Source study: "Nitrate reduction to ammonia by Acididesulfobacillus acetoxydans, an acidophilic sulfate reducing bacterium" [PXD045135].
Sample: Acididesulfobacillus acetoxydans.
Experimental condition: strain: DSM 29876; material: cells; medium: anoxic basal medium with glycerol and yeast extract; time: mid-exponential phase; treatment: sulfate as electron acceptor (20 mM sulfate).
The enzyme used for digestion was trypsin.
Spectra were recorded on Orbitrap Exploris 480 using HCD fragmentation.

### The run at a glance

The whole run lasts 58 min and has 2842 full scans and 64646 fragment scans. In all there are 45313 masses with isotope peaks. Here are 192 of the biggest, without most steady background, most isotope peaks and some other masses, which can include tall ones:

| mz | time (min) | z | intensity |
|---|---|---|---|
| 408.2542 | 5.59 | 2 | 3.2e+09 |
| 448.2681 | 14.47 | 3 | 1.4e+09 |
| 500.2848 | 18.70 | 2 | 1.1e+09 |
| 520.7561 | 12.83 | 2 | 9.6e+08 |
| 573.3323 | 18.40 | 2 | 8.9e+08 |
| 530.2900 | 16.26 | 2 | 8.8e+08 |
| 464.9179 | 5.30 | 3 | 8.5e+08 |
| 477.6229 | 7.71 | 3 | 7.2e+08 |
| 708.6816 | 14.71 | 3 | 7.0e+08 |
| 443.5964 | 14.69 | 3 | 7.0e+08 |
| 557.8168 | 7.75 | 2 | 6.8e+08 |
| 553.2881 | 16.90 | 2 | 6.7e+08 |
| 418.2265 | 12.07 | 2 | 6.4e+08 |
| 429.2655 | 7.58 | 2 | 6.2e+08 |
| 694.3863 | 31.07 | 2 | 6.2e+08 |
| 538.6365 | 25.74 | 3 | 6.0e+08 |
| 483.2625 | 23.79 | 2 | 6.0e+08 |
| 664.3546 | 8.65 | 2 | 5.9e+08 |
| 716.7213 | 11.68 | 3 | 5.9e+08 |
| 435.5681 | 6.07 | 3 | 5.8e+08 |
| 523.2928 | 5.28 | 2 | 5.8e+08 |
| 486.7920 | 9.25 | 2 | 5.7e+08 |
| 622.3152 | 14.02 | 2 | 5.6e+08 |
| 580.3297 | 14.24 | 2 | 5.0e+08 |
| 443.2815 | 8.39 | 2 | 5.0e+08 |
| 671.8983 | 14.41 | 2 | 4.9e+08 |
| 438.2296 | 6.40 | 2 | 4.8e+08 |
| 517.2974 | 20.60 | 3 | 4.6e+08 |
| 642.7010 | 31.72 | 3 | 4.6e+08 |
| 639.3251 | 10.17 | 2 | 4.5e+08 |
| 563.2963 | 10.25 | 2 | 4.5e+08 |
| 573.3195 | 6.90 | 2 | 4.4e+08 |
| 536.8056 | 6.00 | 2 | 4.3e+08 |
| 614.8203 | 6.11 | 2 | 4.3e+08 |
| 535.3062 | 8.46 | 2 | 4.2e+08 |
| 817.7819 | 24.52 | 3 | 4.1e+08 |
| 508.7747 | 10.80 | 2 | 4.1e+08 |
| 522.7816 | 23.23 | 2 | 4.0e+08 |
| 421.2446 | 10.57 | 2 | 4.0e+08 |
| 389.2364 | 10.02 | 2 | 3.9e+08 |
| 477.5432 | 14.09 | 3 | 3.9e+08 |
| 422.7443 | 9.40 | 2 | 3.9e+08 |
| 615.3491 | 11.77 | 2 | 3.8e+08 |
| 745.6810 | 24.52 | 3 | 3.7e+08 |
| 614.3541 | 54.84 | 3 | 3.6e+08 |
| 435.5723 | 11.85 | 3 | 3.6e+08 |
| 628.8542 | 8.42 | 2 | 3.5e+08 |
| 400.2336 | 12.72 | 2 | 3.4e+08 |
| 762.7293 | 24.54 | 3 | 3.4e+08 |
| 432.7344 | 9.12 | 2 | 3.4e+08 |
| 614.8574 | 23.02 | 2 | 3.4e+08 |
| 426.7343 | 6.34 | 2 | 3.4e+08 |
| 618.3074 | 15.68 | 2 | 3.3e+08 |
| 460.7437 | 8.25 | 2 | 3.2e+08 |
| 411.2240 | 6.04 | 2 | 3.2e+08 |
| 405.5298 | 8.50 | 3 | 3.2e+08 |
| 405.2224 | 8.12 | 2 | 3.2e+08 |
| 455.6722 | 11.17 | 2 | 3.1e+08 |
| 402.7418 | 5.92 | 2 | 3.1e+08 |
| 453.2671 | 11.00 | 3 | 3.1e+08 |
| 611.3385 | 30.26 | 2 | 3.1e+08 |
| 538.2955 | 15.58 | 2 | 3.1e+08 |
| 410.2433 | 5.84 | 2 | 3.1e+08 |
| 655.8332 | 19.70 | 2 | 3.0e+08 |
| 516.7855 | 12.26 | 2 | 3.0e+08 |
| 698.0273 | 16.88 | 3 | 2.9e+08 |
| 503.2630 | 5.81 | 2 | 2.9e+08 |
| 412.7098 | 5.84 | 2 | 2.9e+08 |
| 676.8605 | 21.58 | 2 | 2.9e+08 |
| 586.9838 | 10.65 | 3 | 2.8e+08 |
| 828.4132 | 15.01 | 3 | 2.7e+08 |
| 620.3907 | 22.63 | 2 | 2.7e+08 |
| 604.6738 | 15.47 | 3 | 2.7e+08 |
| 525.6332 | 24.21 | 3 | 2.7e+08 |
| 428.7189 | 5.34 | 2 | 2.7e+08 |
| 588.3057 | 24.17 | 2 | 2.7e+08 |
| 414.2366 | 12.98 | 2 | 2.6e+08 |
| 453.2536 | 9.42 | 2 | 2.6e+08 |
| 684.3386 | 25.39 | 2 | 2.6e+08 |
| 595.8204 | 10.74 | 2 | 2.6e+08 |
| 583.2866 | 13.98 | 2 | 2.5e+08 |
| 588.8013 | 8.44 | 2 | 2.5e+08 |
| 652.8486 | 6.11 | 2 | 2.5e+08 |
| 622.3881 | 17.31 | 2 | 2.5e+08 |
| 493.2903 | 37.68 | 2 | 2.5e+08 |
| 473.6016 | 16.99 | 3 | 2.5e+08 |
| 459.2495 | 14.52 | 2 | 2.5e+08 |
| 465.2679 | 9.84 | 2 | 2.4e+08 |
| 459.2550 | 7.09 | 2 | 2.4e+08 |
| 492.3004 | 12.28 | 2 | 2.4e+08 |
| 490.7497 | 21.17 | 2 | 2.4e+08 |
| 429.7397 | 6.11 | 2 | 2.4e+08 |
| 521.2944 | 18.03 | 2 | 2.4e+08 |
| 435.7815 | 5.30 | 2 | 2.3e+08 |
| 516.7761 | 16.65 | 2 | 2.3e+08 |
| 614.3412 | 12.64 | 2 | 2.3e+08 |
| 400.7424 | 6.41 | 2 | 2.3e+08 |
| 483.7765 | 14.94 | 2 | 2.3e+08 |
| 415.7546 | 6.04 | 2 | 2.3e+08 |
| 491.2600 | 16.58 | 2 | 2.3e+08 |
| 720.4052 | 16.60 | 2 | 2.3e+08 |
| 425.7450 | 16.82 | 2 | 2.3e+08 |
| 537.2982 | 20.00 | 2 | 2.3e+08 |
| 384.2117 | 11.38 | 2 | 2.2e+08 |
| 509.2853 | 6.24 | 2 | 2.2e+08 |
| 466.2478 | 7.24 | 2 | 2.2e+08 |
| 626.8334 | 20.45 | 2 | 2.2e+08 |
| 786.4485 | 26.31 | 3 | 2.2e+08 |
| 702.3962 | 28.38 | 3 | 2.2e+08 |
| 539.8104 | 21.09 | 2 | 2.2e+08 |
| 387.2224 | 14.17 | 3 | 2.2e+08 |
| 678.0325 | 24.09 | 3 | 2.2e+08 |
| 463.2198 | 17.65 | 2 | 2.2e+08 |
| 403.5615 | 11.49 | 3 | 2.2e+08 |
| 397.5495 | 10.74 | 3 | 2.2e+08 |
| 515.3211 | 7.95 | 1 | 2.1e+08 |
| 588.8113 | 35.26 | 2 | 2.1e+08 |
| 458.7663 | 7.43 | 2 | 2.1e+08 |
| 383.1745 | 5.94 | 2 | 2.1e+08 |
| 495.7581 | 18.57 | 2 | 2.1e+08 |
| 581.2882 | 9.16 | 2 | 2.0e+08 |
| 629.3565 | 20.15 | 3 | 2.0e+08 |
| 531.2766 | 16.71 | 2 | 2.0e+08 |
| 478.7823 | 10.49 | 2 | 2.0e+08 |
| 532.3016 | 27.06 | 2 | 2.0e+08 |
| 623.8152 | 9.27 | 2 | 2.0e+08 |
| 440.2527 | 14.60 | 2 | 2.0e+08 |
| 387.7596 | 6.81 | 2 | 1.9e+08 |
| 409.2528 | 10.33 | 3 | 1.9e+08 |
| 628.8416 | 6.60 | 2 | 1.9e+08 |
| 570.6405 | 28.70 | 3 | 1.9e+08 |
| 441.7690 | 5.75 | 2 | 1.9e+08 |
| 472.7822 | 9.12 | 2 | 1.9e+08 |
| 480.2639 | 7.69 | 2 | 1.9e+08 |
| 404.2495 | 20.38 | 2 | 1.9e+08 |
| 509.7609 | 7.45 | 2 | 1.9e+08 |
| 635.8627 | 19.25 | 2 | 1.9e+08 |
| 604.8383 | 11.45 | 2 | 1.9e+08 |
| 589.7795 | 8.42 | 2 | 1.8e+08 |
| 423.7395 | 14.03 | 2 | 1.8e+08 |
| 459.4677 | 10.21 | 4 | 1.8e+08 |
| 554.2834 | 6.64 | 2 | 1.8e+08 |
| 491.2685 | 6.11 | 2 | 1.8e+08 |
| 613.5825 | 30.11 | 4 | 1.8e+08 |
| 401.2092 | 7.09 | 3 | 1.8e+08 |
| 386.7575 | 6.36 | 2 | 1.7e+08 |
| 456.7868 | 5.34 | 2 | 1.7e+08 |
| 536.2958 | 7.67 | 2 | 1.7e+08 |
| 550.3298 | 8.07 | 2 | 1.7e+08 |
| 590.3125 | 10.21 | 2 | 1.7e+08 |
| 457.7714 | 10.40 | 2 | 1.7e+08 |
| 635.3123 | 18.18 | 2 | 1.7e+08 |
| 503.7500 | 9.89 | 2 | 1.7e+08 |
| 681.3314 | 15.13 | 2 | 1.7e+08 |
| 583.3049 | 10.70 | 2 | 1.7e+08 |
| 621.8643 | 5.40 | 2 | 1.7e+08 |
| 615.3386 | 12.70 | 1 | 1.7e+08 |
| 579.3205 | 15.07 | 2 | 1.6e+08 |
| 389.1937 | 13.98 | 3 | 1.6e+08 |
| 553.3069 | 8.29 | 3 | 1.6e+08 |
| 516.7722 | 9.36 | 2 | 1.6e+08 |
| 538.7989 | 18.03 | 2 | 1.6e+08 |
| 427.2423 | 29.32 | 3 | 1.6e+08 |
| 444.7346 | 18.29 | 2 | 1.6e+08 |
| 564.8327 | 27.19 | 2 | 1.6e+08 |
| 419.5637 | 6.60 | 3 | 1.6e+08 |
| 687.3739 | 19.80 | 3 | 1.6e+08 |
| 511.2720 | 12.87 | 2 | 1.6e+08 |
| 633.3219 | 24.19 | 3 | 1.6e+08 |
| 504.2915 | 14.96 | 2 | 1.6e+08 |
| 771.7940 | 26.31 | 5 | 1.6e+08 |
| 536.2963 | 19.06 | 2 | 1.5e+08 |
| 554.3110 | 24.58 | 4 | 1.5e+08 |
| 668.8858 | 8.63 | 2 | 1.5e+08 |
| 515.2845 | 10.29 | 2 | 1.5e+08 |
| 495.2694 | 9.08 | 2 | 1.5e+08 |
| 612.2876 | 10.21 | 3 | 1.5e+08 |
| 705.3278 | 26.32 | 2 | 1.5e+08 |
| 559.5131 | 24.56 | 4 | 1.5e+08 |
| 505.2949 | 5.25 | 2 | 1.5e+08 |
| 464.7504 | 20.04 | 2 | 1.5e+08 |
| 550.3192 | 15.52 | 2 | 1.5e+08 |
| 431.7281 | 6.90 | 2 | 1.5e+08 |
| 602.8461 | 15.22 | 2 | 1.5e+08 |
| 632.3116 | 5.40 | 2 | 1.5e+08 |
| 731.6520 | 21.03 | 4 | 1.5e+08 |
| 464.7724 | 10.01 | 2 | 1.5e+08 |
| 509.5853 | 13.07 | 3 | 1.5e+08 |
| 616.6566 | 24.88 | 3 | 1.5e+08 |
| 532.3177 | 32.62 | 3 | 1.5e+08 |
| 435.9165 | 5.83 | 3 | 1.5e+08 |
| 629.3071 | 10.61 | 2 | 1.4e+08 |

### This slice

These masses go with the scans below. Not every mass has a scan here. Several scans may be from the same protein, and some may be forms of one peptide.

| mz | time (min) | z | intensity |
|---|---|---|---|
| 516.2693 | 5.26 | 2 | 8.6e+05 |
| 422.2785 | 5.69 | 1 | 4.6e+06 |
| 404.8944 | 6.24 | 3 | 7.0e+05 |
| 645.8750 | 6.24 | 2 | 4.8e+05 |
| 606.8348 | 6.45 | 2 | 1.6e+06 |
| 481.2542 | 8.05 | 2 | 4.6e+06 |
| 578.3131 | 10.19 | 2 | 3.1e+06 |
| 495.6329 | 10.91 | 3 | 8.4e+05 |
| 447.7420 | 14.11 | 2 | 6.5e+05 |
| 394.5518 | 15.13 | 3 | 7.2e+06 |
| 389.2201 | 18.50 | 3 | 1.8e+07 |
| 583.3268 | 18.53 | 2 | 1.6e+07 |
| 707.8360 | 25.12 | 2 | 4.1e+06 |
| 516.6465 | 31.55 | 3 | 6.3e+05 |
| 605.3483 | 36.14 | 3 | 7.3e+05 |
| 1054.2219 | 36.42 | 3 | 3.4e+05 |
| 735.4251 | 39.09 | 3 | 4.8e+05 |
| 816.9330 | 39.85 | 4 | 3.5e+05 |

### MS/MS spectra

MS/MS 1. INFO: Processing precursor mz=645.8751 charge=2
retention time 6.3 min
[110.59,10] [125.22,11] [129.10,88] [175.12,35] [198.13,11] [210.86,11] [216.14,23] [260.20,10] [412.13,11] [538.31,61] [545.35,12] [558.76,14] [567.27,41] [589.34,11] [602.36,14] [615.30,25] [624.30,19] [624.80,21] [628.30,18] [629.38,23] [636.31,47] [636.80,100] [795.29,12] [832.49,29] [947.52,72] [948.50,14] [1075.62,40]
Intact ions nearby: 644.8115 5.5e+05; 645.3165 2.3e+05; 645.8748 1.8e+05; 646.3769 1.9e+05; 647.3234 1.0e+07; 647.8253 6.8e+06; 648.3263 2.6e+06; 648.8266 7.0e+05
Peaks accounted for: y1+ +R = 175.12, y8+ = 832.49, y9+ +D = 947.52, y10+ +K = 1075.62, y10++ = 538.31, y11++ +K = 602.36, b2+ +SK = 216.14, b2-H2O+ = 198.13
Ranking: {"SKKDSSIVVATR": "90%"}
Source protein: Phosphate acyltransferase (plsX, A0A8S0X0R7)

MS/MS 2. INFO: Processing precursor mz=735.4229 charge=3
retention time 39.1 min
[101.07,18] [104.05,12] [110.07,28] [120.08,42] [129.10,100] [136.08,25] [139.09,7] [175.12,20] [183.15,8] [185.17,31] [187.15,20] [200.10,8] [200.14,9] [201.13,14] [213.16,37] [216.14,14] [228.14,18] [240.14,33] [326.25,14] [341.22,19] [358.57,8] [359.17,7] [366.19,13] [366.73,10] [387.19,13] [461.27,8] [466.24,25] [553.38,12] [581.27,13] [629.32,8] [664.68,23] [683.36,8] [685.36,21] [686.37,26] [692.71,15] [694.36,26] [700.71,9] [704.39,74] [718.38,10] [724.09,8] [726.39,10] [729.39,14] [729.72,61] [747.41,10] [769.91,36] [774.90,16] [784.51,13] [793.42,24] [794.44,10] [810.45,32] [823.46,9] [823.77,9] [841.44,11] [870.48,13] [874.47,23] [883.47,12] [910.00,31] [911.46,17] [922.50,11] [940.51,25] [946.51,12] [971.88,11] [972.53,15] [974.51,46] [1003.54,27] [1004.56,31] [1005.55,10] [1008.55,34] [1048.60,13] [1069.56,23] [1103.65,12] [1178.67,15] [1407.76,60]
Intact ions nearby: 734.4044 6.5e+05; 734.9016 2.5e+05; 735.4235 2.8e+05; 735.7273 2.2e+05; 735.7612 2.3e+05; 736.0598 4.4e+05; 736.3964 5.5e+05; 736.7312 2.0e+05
Peaks accounted for: y1+ +R = 175.12, y8+ = 940.51, y9+ +E = 1069.56, y12+ +PAK[+42.0106] = 1407.76, y12++ = 704.39, y13++ +M = 769.91, y15++ +NL = 883.47, b2+ +LV = 213.16, b3+ +I = 326.25, b5+ +LN = 553.38, y8-H2O+ = 922.50, y15-H2O++ = 874.47, a2+ = 185.17, internal-ILN = 341.22, immonium M = 104.05, immonium H = 110.07
Ranking: {"LVILNLMPAK[+42.0106]EATETHLLR": "98%"}
Source protein: Homoserine O-acetyltransferase (metAA, A0A8S0VXQ6)
Further peaks fit a co-eluting peptide: EKEAQAIEQAVSKVLDAGYR, charge 3, m/z 735.72; its peaks: b3+ = 387.19, y4+ = 466.24, y5+ = 581.27, y6+ = 694.36, y9+ = 1008.55

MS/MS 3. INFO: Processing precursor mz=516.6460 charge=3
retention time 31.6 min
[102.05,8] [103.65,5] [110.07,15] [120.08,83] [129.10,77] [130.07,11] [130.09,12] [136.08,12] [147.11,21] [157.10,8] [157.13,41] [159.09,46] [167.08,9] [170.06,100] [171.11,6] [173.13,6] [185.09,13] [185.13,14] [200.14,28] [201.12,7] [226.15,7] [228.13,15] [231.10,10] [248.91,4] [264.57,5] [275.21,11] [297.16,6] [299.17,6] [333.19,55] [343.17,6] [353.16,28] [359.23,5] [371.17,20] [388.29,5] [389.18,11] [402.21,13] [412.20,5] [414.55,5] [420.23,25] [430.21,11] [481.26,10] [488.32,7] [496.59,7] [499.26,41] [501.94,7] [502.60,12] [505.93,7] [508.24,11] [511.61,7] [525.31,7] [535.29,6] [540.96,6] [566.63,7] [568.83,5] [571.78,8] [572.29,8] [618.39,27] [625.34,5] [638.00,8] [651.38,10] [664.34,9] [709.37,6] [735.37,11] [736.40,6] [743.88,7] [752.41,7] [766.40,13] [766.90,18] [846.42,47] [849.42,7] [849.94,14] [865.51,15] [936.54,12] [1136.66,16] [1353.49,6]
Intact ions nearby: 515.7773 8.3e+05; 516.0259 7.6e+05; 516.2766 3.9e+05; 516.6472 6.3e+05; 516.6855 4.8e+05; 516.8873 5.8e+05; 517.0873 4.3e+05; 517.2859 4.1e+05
Peaks accounted for: y1+ +K = 147.11, y4+ +NKV = 488.32, y5+ +Y = 651.38, y7+ +TL = 865.51, y8+ +A = 936.54, y9++ +L = 525.31, y10+ +S = 1136.66, y10++ = 568.83, b2+ +AL = 185.13, b3+ +N = 299.17, y1-H2O+ = 129.10, y1-NH3+ = 130.09, a2+ = 157.13, immonium Y = 136.08
Ranking: {"ALNISLATLYNKVK": "99%"}
Source protein: RNA polymerase sigma factor 54 interaction domain protein (DEACI_1802, A0A8S0W7U7)

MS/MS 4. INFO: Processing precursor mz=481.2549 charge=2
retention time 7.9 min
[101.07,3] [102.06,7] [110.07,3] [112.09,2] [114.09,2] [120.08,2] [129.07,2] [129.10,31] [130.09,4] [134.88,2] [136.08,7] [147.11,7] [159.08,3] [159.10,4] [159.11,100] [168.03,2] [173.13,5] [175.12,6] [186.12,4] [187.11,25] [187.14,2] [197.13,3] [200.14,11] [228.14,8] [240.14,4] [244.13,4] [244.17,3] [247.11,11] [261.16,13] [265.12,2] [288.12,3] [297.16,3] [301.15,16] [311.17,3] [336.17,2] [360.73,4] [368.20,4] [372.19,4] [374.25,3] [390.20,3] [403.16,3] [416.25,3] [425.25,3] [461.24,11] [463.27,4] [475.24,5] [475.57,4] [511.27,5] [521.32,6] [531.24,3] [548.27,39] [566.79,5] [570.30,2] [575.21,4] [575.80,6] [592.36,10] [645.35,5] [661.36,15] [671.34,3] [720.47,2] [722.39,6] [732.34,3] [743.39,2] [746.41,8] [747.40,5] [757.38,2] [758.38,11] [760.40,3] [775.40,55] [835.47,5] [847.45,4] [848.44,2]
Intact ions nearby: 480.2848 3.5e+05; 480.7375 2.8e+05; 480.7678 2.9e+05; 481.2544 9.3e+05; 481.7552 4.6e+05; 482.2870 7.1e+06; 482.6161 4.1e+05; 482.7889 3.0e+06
Peaks accounted for: y1+ +K = 147.11, y2+ +N = 261.16, y3+ +E = 390.20, y4+ +A = 461.24, y5+ +S = 548.27, y6+ +L = 661.36, y7+ +N = 775.40, b2+ +SV = 187.11, b3+ +N = 301.15, y1-H2O+ = 129.10, y1-NH3+ = 130.09, y2-NH3+ = 244.13, y3-H2O+ = 372.19, y5-NH3+ = 531.24, y7-NH3+ = 758.38, a2+ = 159.11, internal-SA = 159.08, internal-NL-CO = 200.14, internal-NL = 228.14, internal-SAE = 288.12, immonium E = 102.06
Ranking: {"SVNLSAENK": "99%"}
Source protein: Large ribosomal subunit protein uL23 (rplW, A0A8S0VVV5)

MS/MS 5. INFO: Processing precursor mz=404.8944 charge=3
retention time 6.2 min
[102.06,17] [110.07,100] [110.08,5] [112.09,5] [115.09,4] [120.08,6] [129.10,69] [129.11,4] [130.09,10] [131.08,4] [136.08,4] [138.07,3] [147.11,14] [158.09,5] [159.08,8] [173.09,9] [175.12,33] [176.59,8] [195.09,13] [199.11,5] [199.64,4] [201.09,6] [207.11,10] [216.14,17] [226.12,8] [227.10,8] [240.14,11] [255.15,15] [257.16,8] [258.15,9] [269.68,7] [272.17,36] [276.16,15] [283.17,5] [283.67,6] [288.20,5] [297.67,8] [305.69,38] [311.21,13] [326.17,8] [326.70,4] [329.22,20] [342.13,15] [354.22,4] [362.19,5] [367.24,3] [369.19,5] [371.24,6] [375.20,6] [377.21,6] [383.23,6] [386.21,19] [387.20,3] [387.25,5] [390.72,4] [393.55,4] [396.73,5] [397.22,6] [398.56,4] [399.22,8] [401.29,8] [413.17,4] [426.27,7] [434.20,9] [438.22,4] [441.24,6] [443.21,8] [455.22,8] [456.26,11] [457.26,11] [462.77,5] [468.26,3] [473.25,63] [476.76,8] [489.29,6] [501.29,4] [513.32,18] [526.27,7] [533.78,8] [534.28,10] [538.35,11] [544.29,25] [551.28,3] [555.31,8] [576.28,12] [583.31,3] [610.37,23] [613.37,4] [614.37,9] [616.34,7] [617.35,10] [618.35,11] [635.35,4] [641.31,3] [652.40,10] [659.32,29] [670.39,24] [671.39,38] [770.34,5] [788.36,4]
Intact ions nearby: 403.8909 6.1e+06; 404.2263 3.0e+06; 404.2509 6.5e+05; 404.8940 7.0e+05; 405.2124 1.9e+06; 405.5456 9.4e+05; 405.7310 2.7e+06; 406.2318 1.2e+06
Peaks accounted for: y1+ +K = 147.11, y2++ +N = 131.08, b6++ = 390.72, b7++ +T = 441.24, b8++ +A = 476.76, b9++ +N = 533.78, y1-H2O+ = 129.10, y1-NH3+ = 130.09, y7-H2O++ = 387.20, p-NH3+++ = 399.22, immonium H = 110.07, immonium R-NH3 = 112.09, immonium F = 120.08, immonium R = 129.11
Ranking: {"HKRFPNTANK": "90%"}
Source protein: Small acid-soluble spore protein, alpha/beta-type, conserved site (DEACI_0850, A0A8S0X0S5)
Further peaks fit a co-eluting peptide: SKLPEDASNPR, charge 3, m/z 405.21; its peaks: y1+ = 175.12, b2+ = 216.14, y2+ = 272.17, b3+ = 329.22, b4+ = 426.27, y4+ = 473.25, y5+ = 544.29, b5+ = 555.31, y6+ = 659.32, y7+ = 788.36

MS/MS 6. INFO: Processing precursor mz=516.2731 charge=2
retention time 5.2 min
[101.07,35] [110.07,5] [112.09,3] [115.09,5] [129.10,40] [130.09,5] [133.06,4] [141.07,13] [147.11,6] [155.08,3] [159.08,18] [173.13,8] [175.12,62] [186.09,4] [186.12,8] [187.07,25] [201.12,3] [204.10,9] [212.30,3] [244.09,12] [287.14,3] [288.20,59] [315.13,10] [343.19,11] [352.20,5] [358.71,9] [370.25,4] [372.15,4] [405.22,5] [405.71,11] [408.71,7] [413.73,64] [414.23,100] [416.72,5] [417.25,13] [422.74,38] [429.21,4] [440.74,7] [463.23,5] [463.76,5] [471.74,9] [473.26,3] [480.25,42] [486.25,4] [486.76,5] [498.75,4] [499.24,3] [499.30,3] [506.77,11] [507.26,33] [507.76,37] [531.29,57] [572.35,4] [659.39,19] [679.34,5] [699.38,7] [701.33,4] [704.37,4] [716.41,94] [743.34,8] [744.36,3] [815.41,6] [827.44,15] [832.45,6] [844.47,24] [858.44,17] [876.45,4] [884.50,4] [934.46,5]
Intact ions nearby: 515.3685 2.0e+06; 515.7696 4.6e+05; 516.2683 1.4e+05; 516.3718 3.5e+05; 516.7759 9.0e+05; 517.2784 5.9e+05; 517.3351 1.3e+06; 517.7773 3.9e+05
Peaks accounted for: y1+ +R = 175.12, y2+ +I = 288.20, y3+ +E = 417.25, y4+ +N = 531.29, y5+ +K = 659.39, y6+ +G = 716.41, y6++ = 358.71, y7+ +Q = 844.47, y7++ = 422.74, y8++ +D = 480.25, b2+ +AD = 187.07, b3+ +Q = 315.13, b4+ +G = 372.15, b7+ +KNE = 743.34, y6-NH3+ = 699.38, y7-NH3+ = 827.44, y7-H2O++ = 413.73, y7-NH3++ = 414.23, y8-NH3++ = 471.74, a2+ = 159.08, a3+ = 287.14, p-H2O++ = 506.77, internal-QG = 186.09, internal-GK = 186.12, internal-DQ = 244.09, internal-DQGK = 429.21, immonium Q = 101.07, immonium R-NH3 = 112.09, p-H2O++ iso1 = 507.26, p-H2O++ iso2 = 507.76
Ranking: {"ADQGKNEIR at M+1": "99%"}
Source protein: Small acid-soluble spore protein, alpha/beta-type, conserved site (DEACI_0850, A0A8S0X0S5)

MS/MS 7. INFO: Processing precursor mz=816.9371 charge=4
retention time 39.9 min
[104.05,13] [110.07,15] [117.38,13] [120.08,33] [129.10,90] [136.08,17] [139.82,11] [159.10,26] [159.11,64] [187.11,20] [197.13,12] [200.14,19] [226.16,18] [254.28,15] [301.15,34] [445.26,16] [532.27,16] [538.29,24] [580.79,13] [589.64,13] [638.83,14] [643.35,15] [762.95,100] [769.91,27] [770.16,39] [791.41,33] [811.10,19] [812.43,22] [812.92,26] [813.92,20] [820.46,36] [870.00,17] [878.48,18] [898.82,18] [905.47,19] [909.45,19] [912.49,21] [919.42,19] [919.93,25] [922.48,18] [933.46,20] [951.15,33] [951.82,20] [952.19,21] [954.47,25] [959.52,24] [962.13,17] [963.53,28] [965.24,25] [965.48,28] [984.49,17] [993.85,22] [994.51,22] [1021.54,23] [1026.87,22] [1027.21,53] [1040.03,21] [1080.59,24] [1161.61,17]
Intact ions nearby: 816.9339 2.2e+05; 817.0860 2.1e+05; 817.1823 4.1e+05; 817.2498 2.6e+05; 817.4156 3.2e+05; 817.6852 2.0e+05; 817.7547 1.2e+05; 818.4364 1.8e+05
Peaks accounted for: y14++ = 762.95, y15++ +D = 820.46, y16++ +V = 870.00, y20++ = 1161.61, y25+++ = 951.15, y27+++ +NL = 1026.87, b2+ +SV = 187.11, b3+ +N = 301.15, b16++ = 919.42, y1-H2O+ = 129.10, a2+ = 159.11, p-H2O++++ = 812.43, immonium F = 120.08, immonium Y = 136.08, y27+++ iso1 = 1027.21
Ranking: {"SVNLSAENKYSFWVDPAANKIEIKNAVEK": "90%"}
Source protein: Large ribosomal subunit protein uL23 (rplW, A0A8S0VVV5)

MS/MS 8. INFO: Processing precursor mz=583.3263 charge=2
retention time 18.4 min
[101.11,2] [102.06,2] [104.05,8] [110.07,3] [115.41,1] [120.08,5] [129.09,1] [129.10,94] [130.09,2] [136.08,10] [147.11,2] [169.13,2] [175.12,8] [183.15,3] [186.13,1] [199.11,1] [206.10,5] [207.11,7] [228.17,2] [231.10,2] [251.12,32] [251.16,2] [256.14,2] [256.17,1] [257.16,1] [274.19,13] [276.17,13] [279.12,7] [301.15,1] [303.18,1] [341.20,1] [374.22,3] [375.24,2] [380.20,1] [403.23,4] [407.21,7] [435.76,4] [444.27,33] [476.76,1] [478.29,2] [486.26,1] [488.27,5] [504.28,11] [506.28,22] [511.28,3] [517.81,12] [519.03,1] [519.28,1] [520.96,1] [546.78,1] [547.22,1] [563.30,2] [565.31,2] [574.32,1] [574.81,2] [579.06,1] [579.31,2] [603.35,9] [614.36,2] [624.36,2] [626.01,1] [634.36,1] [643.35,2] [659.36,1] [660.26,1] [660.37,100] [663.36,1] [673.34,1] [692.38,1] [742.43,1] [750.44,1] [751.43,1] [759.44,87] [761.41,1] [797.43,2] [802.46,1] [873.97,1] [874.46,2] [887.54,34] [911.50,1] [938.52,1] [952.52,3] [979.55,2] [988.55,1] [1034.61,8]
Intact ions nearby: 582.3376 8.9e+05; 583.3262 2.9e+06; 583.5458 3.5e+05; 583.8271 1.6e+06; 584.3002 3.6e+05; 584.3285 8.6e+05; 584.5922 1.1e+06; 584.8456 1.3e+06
Peaks accounted for: y1+ +R = 175.12, y2+ +V = 274.19, y3+ +E = 403.23, y4+ +T = 504.28, y5+ +V = 603.35, y6+ +G = 660.37, y7+ +V = 759.44, y8+ +K = 887.54, y8++ = 444.27, y9+ +F = 1034.61, y9++ = 517.81, b2+ +MF = 279.12, b3+ +K = 407.21, b4+ +V = 506.28, b5+ +G = 563.30, y2-NH3+ = 257.16, y6-NH3+ = 643.35, y8-NH3++ = 435.76, b4-H2O+ = 488.27, a2+ = 251.12, a4+ = 478.29, p-H2O++ = 574.32, p-NH3++ = 574.81, internal-KV = 228.17, internal-TE = 231.10, internal-FK = 276.17, internal-FKV = 375.24, immonium K = 101.11, immonium E = 102.06, immonium M = 104.05, immonium F = 120.08
Ranking: {"MFKVGVTEVR": "99%"}
Source protein: Large ribosomal subunit protein uL23 (rplW, A0A8S0VVV5)

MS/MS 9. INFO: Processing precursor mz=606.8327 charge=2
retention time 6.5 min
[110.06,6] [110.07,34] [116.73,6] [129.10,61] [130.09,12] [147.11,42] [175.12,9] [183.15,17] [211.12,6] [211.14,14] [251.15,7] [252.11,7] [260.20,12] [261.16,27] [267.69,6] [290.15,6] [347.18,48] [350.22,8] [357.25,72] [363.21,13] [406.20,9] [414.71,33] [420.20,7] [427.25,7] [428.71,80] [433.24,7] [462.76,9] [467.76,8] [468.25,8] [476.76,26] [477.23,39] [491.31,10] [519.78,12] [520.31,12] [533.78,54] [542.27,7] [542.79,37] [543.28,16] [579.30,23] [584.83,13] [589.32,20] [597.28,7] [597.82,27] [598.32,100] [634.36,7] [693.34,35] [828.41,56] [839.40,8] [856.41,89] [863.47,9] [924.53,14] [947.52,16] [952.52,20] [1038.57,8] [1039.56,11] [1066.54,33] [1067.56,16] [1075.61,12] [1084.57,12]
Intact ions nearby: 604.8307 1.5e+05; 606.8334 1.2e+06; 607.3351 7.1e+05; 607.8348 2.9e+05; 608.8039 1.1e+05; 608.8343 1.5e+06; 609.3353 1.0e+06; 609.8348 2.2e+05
The same neutral mass as scan 5, at another charge and at about the same time. The peaks in common include that scan's b8++, b9++ and y1+.
Peaks accounted for: y1+ +K = 147.11, y2+ +N = 261.16, y4+ +TA = 433.24, y8+ = 947.52, y9+ +K = 1075.61, b8+ = 952.52, b8++ = 476.76, b9+ +N = 1066.54, b9++ = 533.78, y1-H2O+ = 129.10, y1-NH3+ = 130.09, b7-H2O+ = 863.47, b8-H2O++ = 467.76, b8-NH3++ = 468.25, a9+ = 1038.57, p-H2O++ = 597.82, p-NH3++ = 598.32, immonium H = 110.07
Ranking: {"HKRFPNTANK": "90%"}
Source protein: Small acid-soluble spore protein, alpha/beta-type, conserved site (DEACI_0850, A0A8S0X0S5)

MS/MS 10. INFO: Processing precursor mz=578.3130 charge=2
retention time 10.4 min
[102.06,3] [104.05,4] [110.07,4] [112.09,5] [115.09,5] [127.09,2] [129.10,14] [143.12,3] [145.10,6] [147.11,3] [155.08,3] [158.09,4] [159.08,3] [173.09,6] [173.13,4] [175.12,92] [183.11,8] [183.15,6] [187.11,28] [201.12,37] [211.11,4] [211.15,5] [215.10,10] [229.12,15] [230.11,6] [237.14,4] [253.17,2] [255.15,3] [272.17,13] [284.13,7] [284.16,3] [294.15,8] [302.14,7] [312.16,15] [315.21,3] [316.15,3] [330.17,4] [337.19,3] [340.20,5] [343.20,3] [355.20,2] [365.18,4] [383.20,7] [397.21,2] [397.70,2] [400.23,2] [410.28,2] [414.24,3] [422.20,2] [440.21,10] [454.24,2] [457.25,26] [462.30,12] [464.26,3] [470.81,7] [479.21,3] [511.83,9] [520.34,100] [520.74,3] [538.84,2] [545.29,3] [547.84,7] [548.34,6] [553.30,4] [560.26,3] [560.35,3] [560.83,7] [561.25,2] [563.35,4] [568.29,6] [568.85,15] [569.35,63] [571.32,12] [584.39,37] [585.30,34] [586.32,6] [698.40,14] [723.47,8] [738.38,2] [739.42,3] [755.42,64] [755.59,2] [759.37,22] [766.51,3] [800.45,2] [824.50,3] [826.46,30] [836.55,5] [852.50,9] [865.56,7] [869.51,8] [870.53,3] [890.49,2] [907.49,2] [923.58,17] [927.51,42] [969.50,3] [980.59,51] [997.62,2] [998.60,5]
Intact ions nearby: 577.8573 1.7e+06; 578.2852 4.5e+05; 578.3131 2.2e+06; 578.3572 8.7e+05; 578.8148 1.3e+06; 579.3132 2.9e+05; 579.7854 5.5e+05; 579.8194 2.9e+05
Peaks accounted for: y1+ +R = 175.12, y2+ +P = 272.17, y3+ +Q = 400.23, y4+ +G = 457.25, y6+ +LQ = 698.40, y7+ +G = 755.42, y8+ +A = 826.46, y9+ +T = 927.51, b2+ +EV = 229.12, b3+ +T = 330.17, y1-NH3+ = 158.09, y2-NH3+ = 255.15, y5-NH3+ = 568.29, b2-H2O+ = 211.11, b3-H2O+ = 312.16, b4-H2O+ = 383.20, b5-H2O+ = 440.21, b6-H2O+ = 553.30, b8-H2O+ = 738.38, a1+ = 102.06, a2+ = 201.12, internal-TAG = 230.11, internal-TAGL = 343.20, immonium R-NH3 = 112.09
Ranking: {"EVTAGLQGQPR": "99%"}
Source protein: Methylenetetrahydrofolate--tRNA-(uracil-5-)-methyltransferase TrmFO (trmFO, A0A8S0X6I7)
Further peaks fit a co-eluting peptide: GEPLPERSAEA, charge 2, m/z 578.29; its peaks: b3+ = 284.13, b4+ = 397.21, y7+ = 759.37, y9+ = 969.50

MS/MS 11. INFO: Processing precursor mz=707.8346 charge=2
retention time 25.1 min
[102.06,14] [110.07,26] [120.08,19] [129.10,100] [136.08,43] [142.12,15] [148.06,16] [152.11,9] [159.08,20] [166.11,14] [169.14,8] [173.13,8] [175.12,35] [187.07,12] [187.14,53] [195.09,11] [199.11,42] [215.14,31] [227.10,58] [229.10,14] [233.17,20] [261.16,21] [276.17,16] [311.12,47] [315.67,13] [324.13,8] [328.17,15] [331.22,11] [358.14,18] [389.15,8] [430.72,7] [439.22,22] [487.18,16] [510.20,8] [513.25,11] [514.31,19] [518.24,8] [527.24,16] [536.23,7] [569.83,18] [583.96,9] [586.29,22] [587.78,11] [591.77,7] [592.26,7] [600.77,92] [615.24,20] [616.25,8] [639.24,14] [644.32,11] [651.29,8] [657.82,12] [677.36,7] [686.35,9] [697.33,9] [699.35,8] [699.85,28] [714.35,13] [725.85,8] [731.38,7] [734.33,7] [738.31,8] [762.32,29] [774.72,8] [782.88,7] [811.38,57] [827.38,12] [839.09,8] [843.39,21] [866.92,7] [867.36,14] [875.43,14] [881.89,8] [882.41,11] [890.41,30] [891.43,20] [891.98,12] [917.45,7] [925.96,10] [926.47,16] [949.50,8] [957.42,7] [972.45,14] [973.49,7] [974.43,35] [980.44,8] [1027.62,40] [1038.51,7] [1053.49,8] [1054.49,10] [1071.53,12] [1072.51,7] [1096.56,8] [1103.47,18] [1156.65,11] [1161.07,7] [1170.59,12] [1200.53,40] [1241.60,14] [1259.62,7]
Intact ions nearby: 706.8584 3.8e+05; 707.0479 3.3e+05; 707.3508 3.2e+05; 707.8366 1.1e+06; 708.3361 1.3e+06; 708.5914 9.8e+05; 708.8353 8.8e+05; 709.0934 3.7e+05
Peaks accounted for: y1+ +E = 148.06, y2+ +Y = 311.12, y3+ +K = 439.22, y4+ +F = 586.29, y5+ +Q = 714.35, y6+ +E = 843.39, y7+ +M = 974.43, y8+ +E = 1103.47, y9+ +P = 1200.53, y9++ = 600.77, y10++ +T = 651.29, b2+ +LT = 215.14, y5-NH3+ = 697.33, y7-NH3+ = 957.42, y9-H2O++ = 591.77, y9-NH3++ = 592.26, b7-H2O+ = 811.38, a2+ = 187.14, internal-PEM = 358.14, internal-MEQ = 389.15, internal-PEME = 487.18, internal-PEMEQF = 762.32, immonium E = 102.06, immonium F = 120.08, immonium Y = 136.08
Ranking: {"LTPEMEQFKYE": "99%"}
Source protein: Small acid-soluble spore protein, alpha/beta-type, conserved site (DEACI_0850, A0A8S0X0S5)

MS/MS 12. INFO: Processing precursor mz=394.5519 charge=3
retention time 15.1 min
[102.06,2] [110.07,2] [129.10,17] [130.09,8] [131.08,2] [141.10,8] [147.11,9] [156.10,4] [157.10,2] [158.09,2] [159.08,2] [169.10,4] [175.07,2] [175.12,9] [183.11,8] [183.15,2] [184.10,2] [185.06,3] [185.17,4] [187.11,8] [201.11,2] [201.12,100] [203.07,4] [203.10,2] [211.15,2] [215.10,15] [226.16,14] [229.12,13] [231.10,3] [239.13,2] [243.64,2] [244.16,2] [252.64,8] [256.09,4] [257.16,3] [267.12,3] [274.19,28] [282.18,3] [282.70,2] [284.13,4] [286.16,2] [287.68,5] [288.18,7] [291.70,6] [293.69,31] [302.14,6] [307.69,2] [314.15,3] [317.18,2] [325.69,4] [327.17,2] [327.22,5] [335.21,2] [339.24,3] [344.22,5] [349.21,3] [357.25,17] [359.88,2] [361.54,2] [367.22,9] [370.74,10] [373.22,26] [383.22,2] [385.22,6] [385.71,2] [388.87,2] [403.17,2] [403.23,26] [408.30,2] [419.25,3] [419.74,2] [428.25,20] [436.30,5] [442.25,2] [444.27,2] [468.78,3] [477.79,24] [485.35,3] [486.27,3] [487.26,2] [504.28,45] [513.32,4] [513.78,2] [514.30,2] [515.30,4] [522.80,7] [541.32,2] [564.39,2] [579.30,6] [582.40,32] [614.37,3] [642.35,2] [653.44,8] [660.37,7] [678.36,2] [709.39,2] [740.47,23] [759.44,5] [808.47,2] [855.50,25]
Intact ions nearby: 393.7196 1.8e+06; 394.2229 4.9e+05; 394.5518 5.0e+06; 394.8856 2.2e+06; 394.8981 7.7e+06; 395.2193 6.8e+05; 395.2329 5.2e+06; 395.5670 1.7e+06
Against scan 8, this peptide measures about 16.00 Da heavier. The peaks in common include that scan's y1+, y2+, y3+, y4+, y6+, y7+ and y8++. Shifted by that mass: scan 8's b5+ to 579.30.
Peaks accounted for: y1+ +R = 175.12, y2+ +V = 274.19, y3+ +E = 403.23, y4+ +T = 504.28, y4++ = 252.64, y6+ +GV = 660.37, y7+ +V = 759.44, y8++ +K = 444.27, b5+ = 579.30, b6+ +V = 678.36, y1-NH3+ = 158.09, y2-NH3+ = 257.16, y3-H2O+ = 385.22, y4-H2O+ = 486.27, y4-H2O++ = 243.64, y6-H2O+ = 642.35, b3-H2O++ = 203.10, b5-CH4SO+ = 515.30, b6-CH4SO+ = 614.37, a2+ = 267.12, p-CH4SO+++ = 373.22, p-NH3+++ = 388.87, immonium E = 102.06
Ranking: {"M[+15.9949]FKVGVTEVR": "99%"}
Source protein: Large ribosomal subunit protein uL23 (rplW, A0A8S0VVV5)
Further peaks fit a co-eluting peptide: DLVDSAPKPIK, charge 3, m/z 394.90; its peaks: y1+ = 147.11, b2+ = 229.12, y3+ = 357.25, y4+ = 485.35, y5+ = 582.40, y6+ = 653.44, y7+ = 740.47, y8+ = 855.50

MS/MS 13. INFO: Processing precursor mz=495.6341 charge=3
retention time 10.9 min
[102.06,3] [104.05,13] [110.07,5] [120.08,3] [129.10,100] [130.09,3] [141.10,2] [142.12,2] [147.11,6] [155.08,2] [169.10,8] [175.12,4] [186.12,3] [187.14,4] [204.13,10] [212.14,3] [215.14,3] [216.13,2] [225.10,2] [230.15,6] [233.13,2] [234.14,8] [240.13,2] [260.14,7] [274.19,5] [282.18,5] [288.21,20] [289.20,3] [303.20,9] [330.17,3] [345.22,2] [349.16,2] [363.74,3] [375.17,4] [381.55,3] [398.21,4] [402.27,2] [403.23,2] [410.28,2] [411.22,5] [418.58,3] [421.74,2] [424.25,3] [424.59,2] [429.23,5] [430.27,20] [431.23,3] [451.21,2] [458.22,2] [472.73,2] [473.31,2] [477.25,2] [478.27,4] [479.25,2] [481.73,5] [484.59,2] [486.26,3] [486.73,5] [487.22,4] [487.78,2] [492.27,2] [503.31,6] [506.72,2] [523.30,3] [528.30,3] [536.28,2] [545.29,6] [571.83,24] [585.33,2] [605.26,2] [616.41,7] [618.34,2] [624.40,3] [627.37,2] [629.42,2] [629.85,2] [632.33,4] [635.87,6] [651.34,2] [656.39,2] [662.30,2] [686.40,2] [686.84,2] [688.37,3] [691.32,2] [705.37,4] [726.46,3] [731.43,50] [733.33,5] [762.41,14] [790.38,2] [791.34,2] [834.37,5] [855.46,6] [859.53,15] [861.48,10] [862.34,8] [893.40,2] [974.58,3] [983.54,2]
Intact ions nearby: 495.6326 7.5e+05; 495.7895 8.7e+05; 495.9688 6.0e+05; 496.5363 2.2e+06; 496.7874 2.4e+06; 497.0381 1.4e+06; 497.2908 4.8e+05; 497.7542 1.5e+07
Peaks accounted for: y1+ +R = 175.12, y2+ +I = 288.21, y3+ +D = 403.23, y7+ = 762.41, y8+ +V = 861.48, y8++ = 431.23, y9+ +I = 974.58, y9++ = 487.78, y10++ +A = 523.30, y11++ +P = 571.83, y11+++ = 381.55, y12++ +K = 635.87, y13++ +T = 686.40, b2+ +LT = 215.14, b6+ = 624.40, y6-NH3+ = 688.37, y12-NH3++ = 627.37, a2+ = 187.14
Ranking: {"LTKPAIVGSSKDIR": "99%"}
Source protein: RNA polymerase sigma factor 54 interaction domain protein (DEACI_1802, A0A8S0W7U7)
Further peaks fit a co-eluting peptide: MKDLTVVGK, charge 2, m/z 495.79; its peaks: y1+ = 147.11, y2+ = 204.13, b2+ = 260.14, y3+ = 303.20, b3+ = 375.17, y4+ = 402.27, y7+ = 731.43

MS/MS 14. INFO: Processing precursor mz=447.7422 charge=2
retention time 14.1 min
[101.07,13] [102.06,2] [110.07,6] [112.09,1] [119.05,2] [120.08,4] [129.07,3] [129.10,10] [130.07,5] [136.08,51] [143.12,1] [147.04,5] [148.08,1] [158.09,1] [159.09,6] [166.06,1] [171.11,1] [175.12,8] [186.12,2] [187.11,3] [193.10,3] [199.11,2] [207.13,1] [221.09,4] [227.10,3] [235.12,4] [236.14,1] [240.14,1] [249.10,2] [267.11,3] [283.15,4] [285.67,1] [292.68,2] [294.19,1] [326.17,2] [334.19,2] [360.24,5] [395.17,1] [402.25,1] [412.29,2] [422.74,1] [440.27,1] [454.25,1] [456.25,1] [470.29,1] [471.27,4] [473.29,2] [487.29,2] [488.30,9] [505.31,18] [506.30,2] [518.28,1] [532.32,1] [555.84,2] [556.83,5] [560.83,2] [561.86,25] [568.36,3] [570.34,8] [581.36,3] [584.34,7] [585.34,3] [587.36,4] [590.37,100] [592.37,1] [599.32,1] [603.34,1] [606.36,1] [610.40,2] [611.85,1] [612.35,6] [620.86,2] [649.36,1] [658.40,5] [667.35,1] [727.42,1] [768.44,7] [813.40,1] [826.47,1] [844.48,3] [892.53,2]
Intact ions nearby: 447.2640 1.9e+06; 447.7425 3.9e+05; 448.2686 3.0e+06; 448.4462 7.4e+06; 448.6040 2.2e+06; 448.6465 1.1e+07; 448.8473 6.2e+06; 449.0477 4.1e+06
Peaks accounted for: y5+ = 487.29, y6+ +P = 584.34, y6++ = 292.68, y1-H2O+ = 129.10, y2-H2O+ = 186.12, y2-NH3+ = 187.11, a2+ = 283.15, immonium F = 120.08, immonium Y = 136.08
Ranking: {"FYPPVSGK": "75%"}
Source protein: Membrane-bound metallopeptidase (DEACI_0052, A0A8S0X2R3), if the peptide is right
Further peaks fit a co-eluting peptide: GAEHPHLAQKPEVWAVQGKR, charge 5, m/z 448.44; its peaks: b2+ = 129.07, y1+ = 175.12, y3+ = 360.24, b4+ = 395.17, y4+ = 488.30, y5+ = 587.36, y6+ = 658.40, b8+ = 813.40, y7+ = 844.48

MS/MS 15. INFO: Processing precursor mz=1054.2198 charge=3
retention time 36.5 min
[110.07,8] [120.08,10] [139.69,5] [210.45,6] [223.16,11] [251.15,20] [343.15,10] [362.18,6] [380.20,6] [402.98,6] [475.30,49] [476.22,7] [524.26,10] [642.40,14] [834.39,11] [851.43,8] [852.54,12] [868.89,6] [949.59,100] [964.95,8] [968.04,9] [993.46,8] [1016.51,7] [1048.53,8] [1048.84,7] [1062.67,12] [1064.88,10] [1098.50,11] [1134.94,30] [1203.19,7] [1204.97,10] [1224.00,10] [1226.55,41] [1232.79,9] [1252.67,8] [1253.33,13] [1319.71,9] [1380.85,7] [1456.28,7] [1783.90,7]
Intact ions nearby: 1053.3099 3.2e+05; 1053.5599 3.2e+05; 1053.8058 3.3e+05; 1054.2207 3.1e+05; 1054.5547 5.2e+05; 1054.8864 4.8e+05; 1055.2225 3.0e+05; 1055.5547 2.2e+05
Peaks accounted for: y5+ = 642.40, y7+ +PL = 852.54, y8+ +P = 949.59, y8++ = 475.30, y9+ +L = 1062.67, y11+ +GL = 1232.79, y17++ = 968.04, b2+ +HL = 251.15, b3+ +E = 380.20, b5+ +GS = 524.26, b9++ = 476.22, b10+ +F = 1098.50, b11+ +Q = 1226.55, b15++ = 834.39, b17++ +NF = 964.95, b18++ +G = 993.46, b3-H2O+ = 362.18, a2+ = 223.16, p-NH3+++ = 1048.53, internal-PMN = 343.15, immonium H = 110.07, immonium F = 120.08
Ranking: {"HLEGSPSQDFQPMNVNFGLLPPLPERIK": "90%"}
Source protein: Methylenetetrahydrofolate--tRNA-(uracil-5-)-methyltransferase TrmFO (trmFO, A0A8S0X6I7)

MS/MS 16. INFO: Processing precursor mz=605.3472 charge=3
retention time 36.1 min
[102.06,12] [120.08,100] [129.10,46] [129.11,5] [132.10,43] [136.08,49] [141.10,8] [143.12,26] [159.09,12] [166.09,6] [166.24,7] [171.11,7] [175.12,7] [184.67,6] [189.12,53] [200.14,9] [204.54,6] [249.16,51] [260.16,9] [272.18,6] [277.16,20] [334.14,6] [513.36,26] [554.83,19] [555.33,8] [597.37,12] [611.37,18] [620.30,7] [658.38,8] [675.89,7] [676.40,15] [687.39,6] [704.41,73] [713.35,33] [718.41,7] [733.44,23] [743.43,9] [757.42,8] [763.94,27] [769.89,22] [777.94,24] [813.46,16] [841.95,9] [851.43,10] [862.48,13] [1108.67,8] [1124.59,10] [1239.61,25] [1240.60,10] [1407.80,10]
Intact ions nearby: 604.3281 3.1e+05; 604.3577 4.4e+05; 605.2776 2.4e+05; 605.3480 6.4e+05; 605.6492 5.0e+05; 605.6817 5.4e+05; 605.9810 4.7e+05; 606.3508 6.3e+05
Peaks accounted for: y1+ +L = 132.10, y2+ +G = 189.12, y3+ +A = 260.16, b2+ +KA = 200.14, b11++ = 554.83, b12++ +I = 611.37, b13++ +E = 675.89, b14+ +G = 1407.80, b14++ = 704.41, b15++ +F = 777.94, b16++ +A = 813.46, y2-H2O+ = 171.11, b3-H2O++ = 141.10, internal-EGF = 334.14, immonium E = 102.06, immonium F = 120.08, immonium R = 129.11
Ranking: {"KAVVTLRPGDAIEGFAGL": "90%"}
Source protein: Large ribosomal subunit protein uL23 (rplW, A0A8S0VVV5)
Further peaks fit a co-eluting peptide: IYLWDDFEGYPLRK, charge 3, m/z 605.65; its peaks: b2+ = 277.16, y4+ = 513.36, y6+ = 733.44, y7+ = 862.48, y10+ = 1239.61

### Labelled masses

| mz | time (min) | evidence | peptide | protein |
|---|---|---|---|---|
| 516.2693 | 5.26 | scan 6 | ADQGKNEIR at M+1 | Small acid-soluble spore protein, alpha/beta-type, conserved site (A0A8S0X0S5) |
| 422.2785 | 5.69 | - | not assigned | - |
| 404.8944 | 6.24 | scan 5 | HKRFPNTANK | Small acid-soluble spore protein, alpha/beta-type, conserved site (A0A8S0X0S5) |
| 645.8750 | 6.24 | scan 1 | SKKDSSIVVATR | plsX |
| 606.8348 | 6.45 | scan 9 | HKRFPNTANK | Small acid-soluble spore protein, alpha/beta-type, conserved site (A0A8S0X0S5) |
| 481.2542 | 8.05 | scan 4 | SVNLSAENK | rplW |
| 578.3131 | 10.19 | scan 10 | EVTAGLQGQPR | trmFO |
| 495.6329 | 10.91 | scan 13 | LTKPAIVGSSKDIR | RNA polymerase sigma factor 54 interaction domain protein (A0A8S0W7U7) |
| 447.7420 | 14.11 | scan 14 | FYPPVSGK (uncertain) | Membrane-bound metallopeptidase (A0A8S0X2R3), if the peptide is right |
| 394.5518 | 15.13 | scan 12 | M[+15.9949]FKVGVTEVR | rplW |
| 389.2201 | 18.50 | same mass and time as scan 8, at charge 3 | MFKVGVTEVR | rplW |
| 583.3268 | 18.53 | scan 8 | MFKVGVTEVR | rplW |
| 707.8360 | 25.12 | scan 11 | LTPEMEQFKYE | Small acid-soluble spore protein, alpha/beta-type, conserved site (A0A8S0X0S5) |
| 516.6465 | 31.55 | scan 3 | ALNISLATLYNKVK | RNA polymerase sigma factor 54 interaction domain protein (A0A8S0W7U7) |
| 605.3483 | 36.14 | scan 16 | KAVVTLRPGDAIEGFAGL | rplW |
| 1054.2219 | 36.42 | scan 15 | HLEGSPSQDFQPMNVNFGLLPPLPERIK | trmFO |
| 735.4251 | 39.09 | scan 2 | LVILNLMPAK[+42.0106]EATETHLLR | metAA |
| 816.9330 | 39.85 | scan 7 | SVNLSAENKYSFWVDPAANKIEIKNAVEK | rplW |

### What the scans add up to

- Scans 3 and 13: 2 peptides of RNA polymerase sigma factor 54 interaction domain protein (DEACI_1802, A0A8S0W7U7). These scans cover residues 9-22 and 280-293 of its 299 residues.
- Scans 4, 7, 8, 12 and 16: 4 peptides of Large ribosomal subunit protein uL23 (rplW, A0A8S0VVV5). These scans cover residues 17-55 and 78-95 of its 95 residues.
- Scans 5, 6, 9 and 11: 3 peptides of Small acid-soluble spore protein, alpha/beta-type, conserved site (DEACI_0850, A0A8S0X0S5). These scans cover residues 2-21 and 33-42 of its 42 residues.
- Scans 10 and 15: 2 peptides of Methylenetetrahydrofolate--tRNA-(uracil-5-)-methyltransferase TrmFO (trmFO, A0A8S0X6I7). These scans cover residues 102-112 and 382-409 of its 444 residues.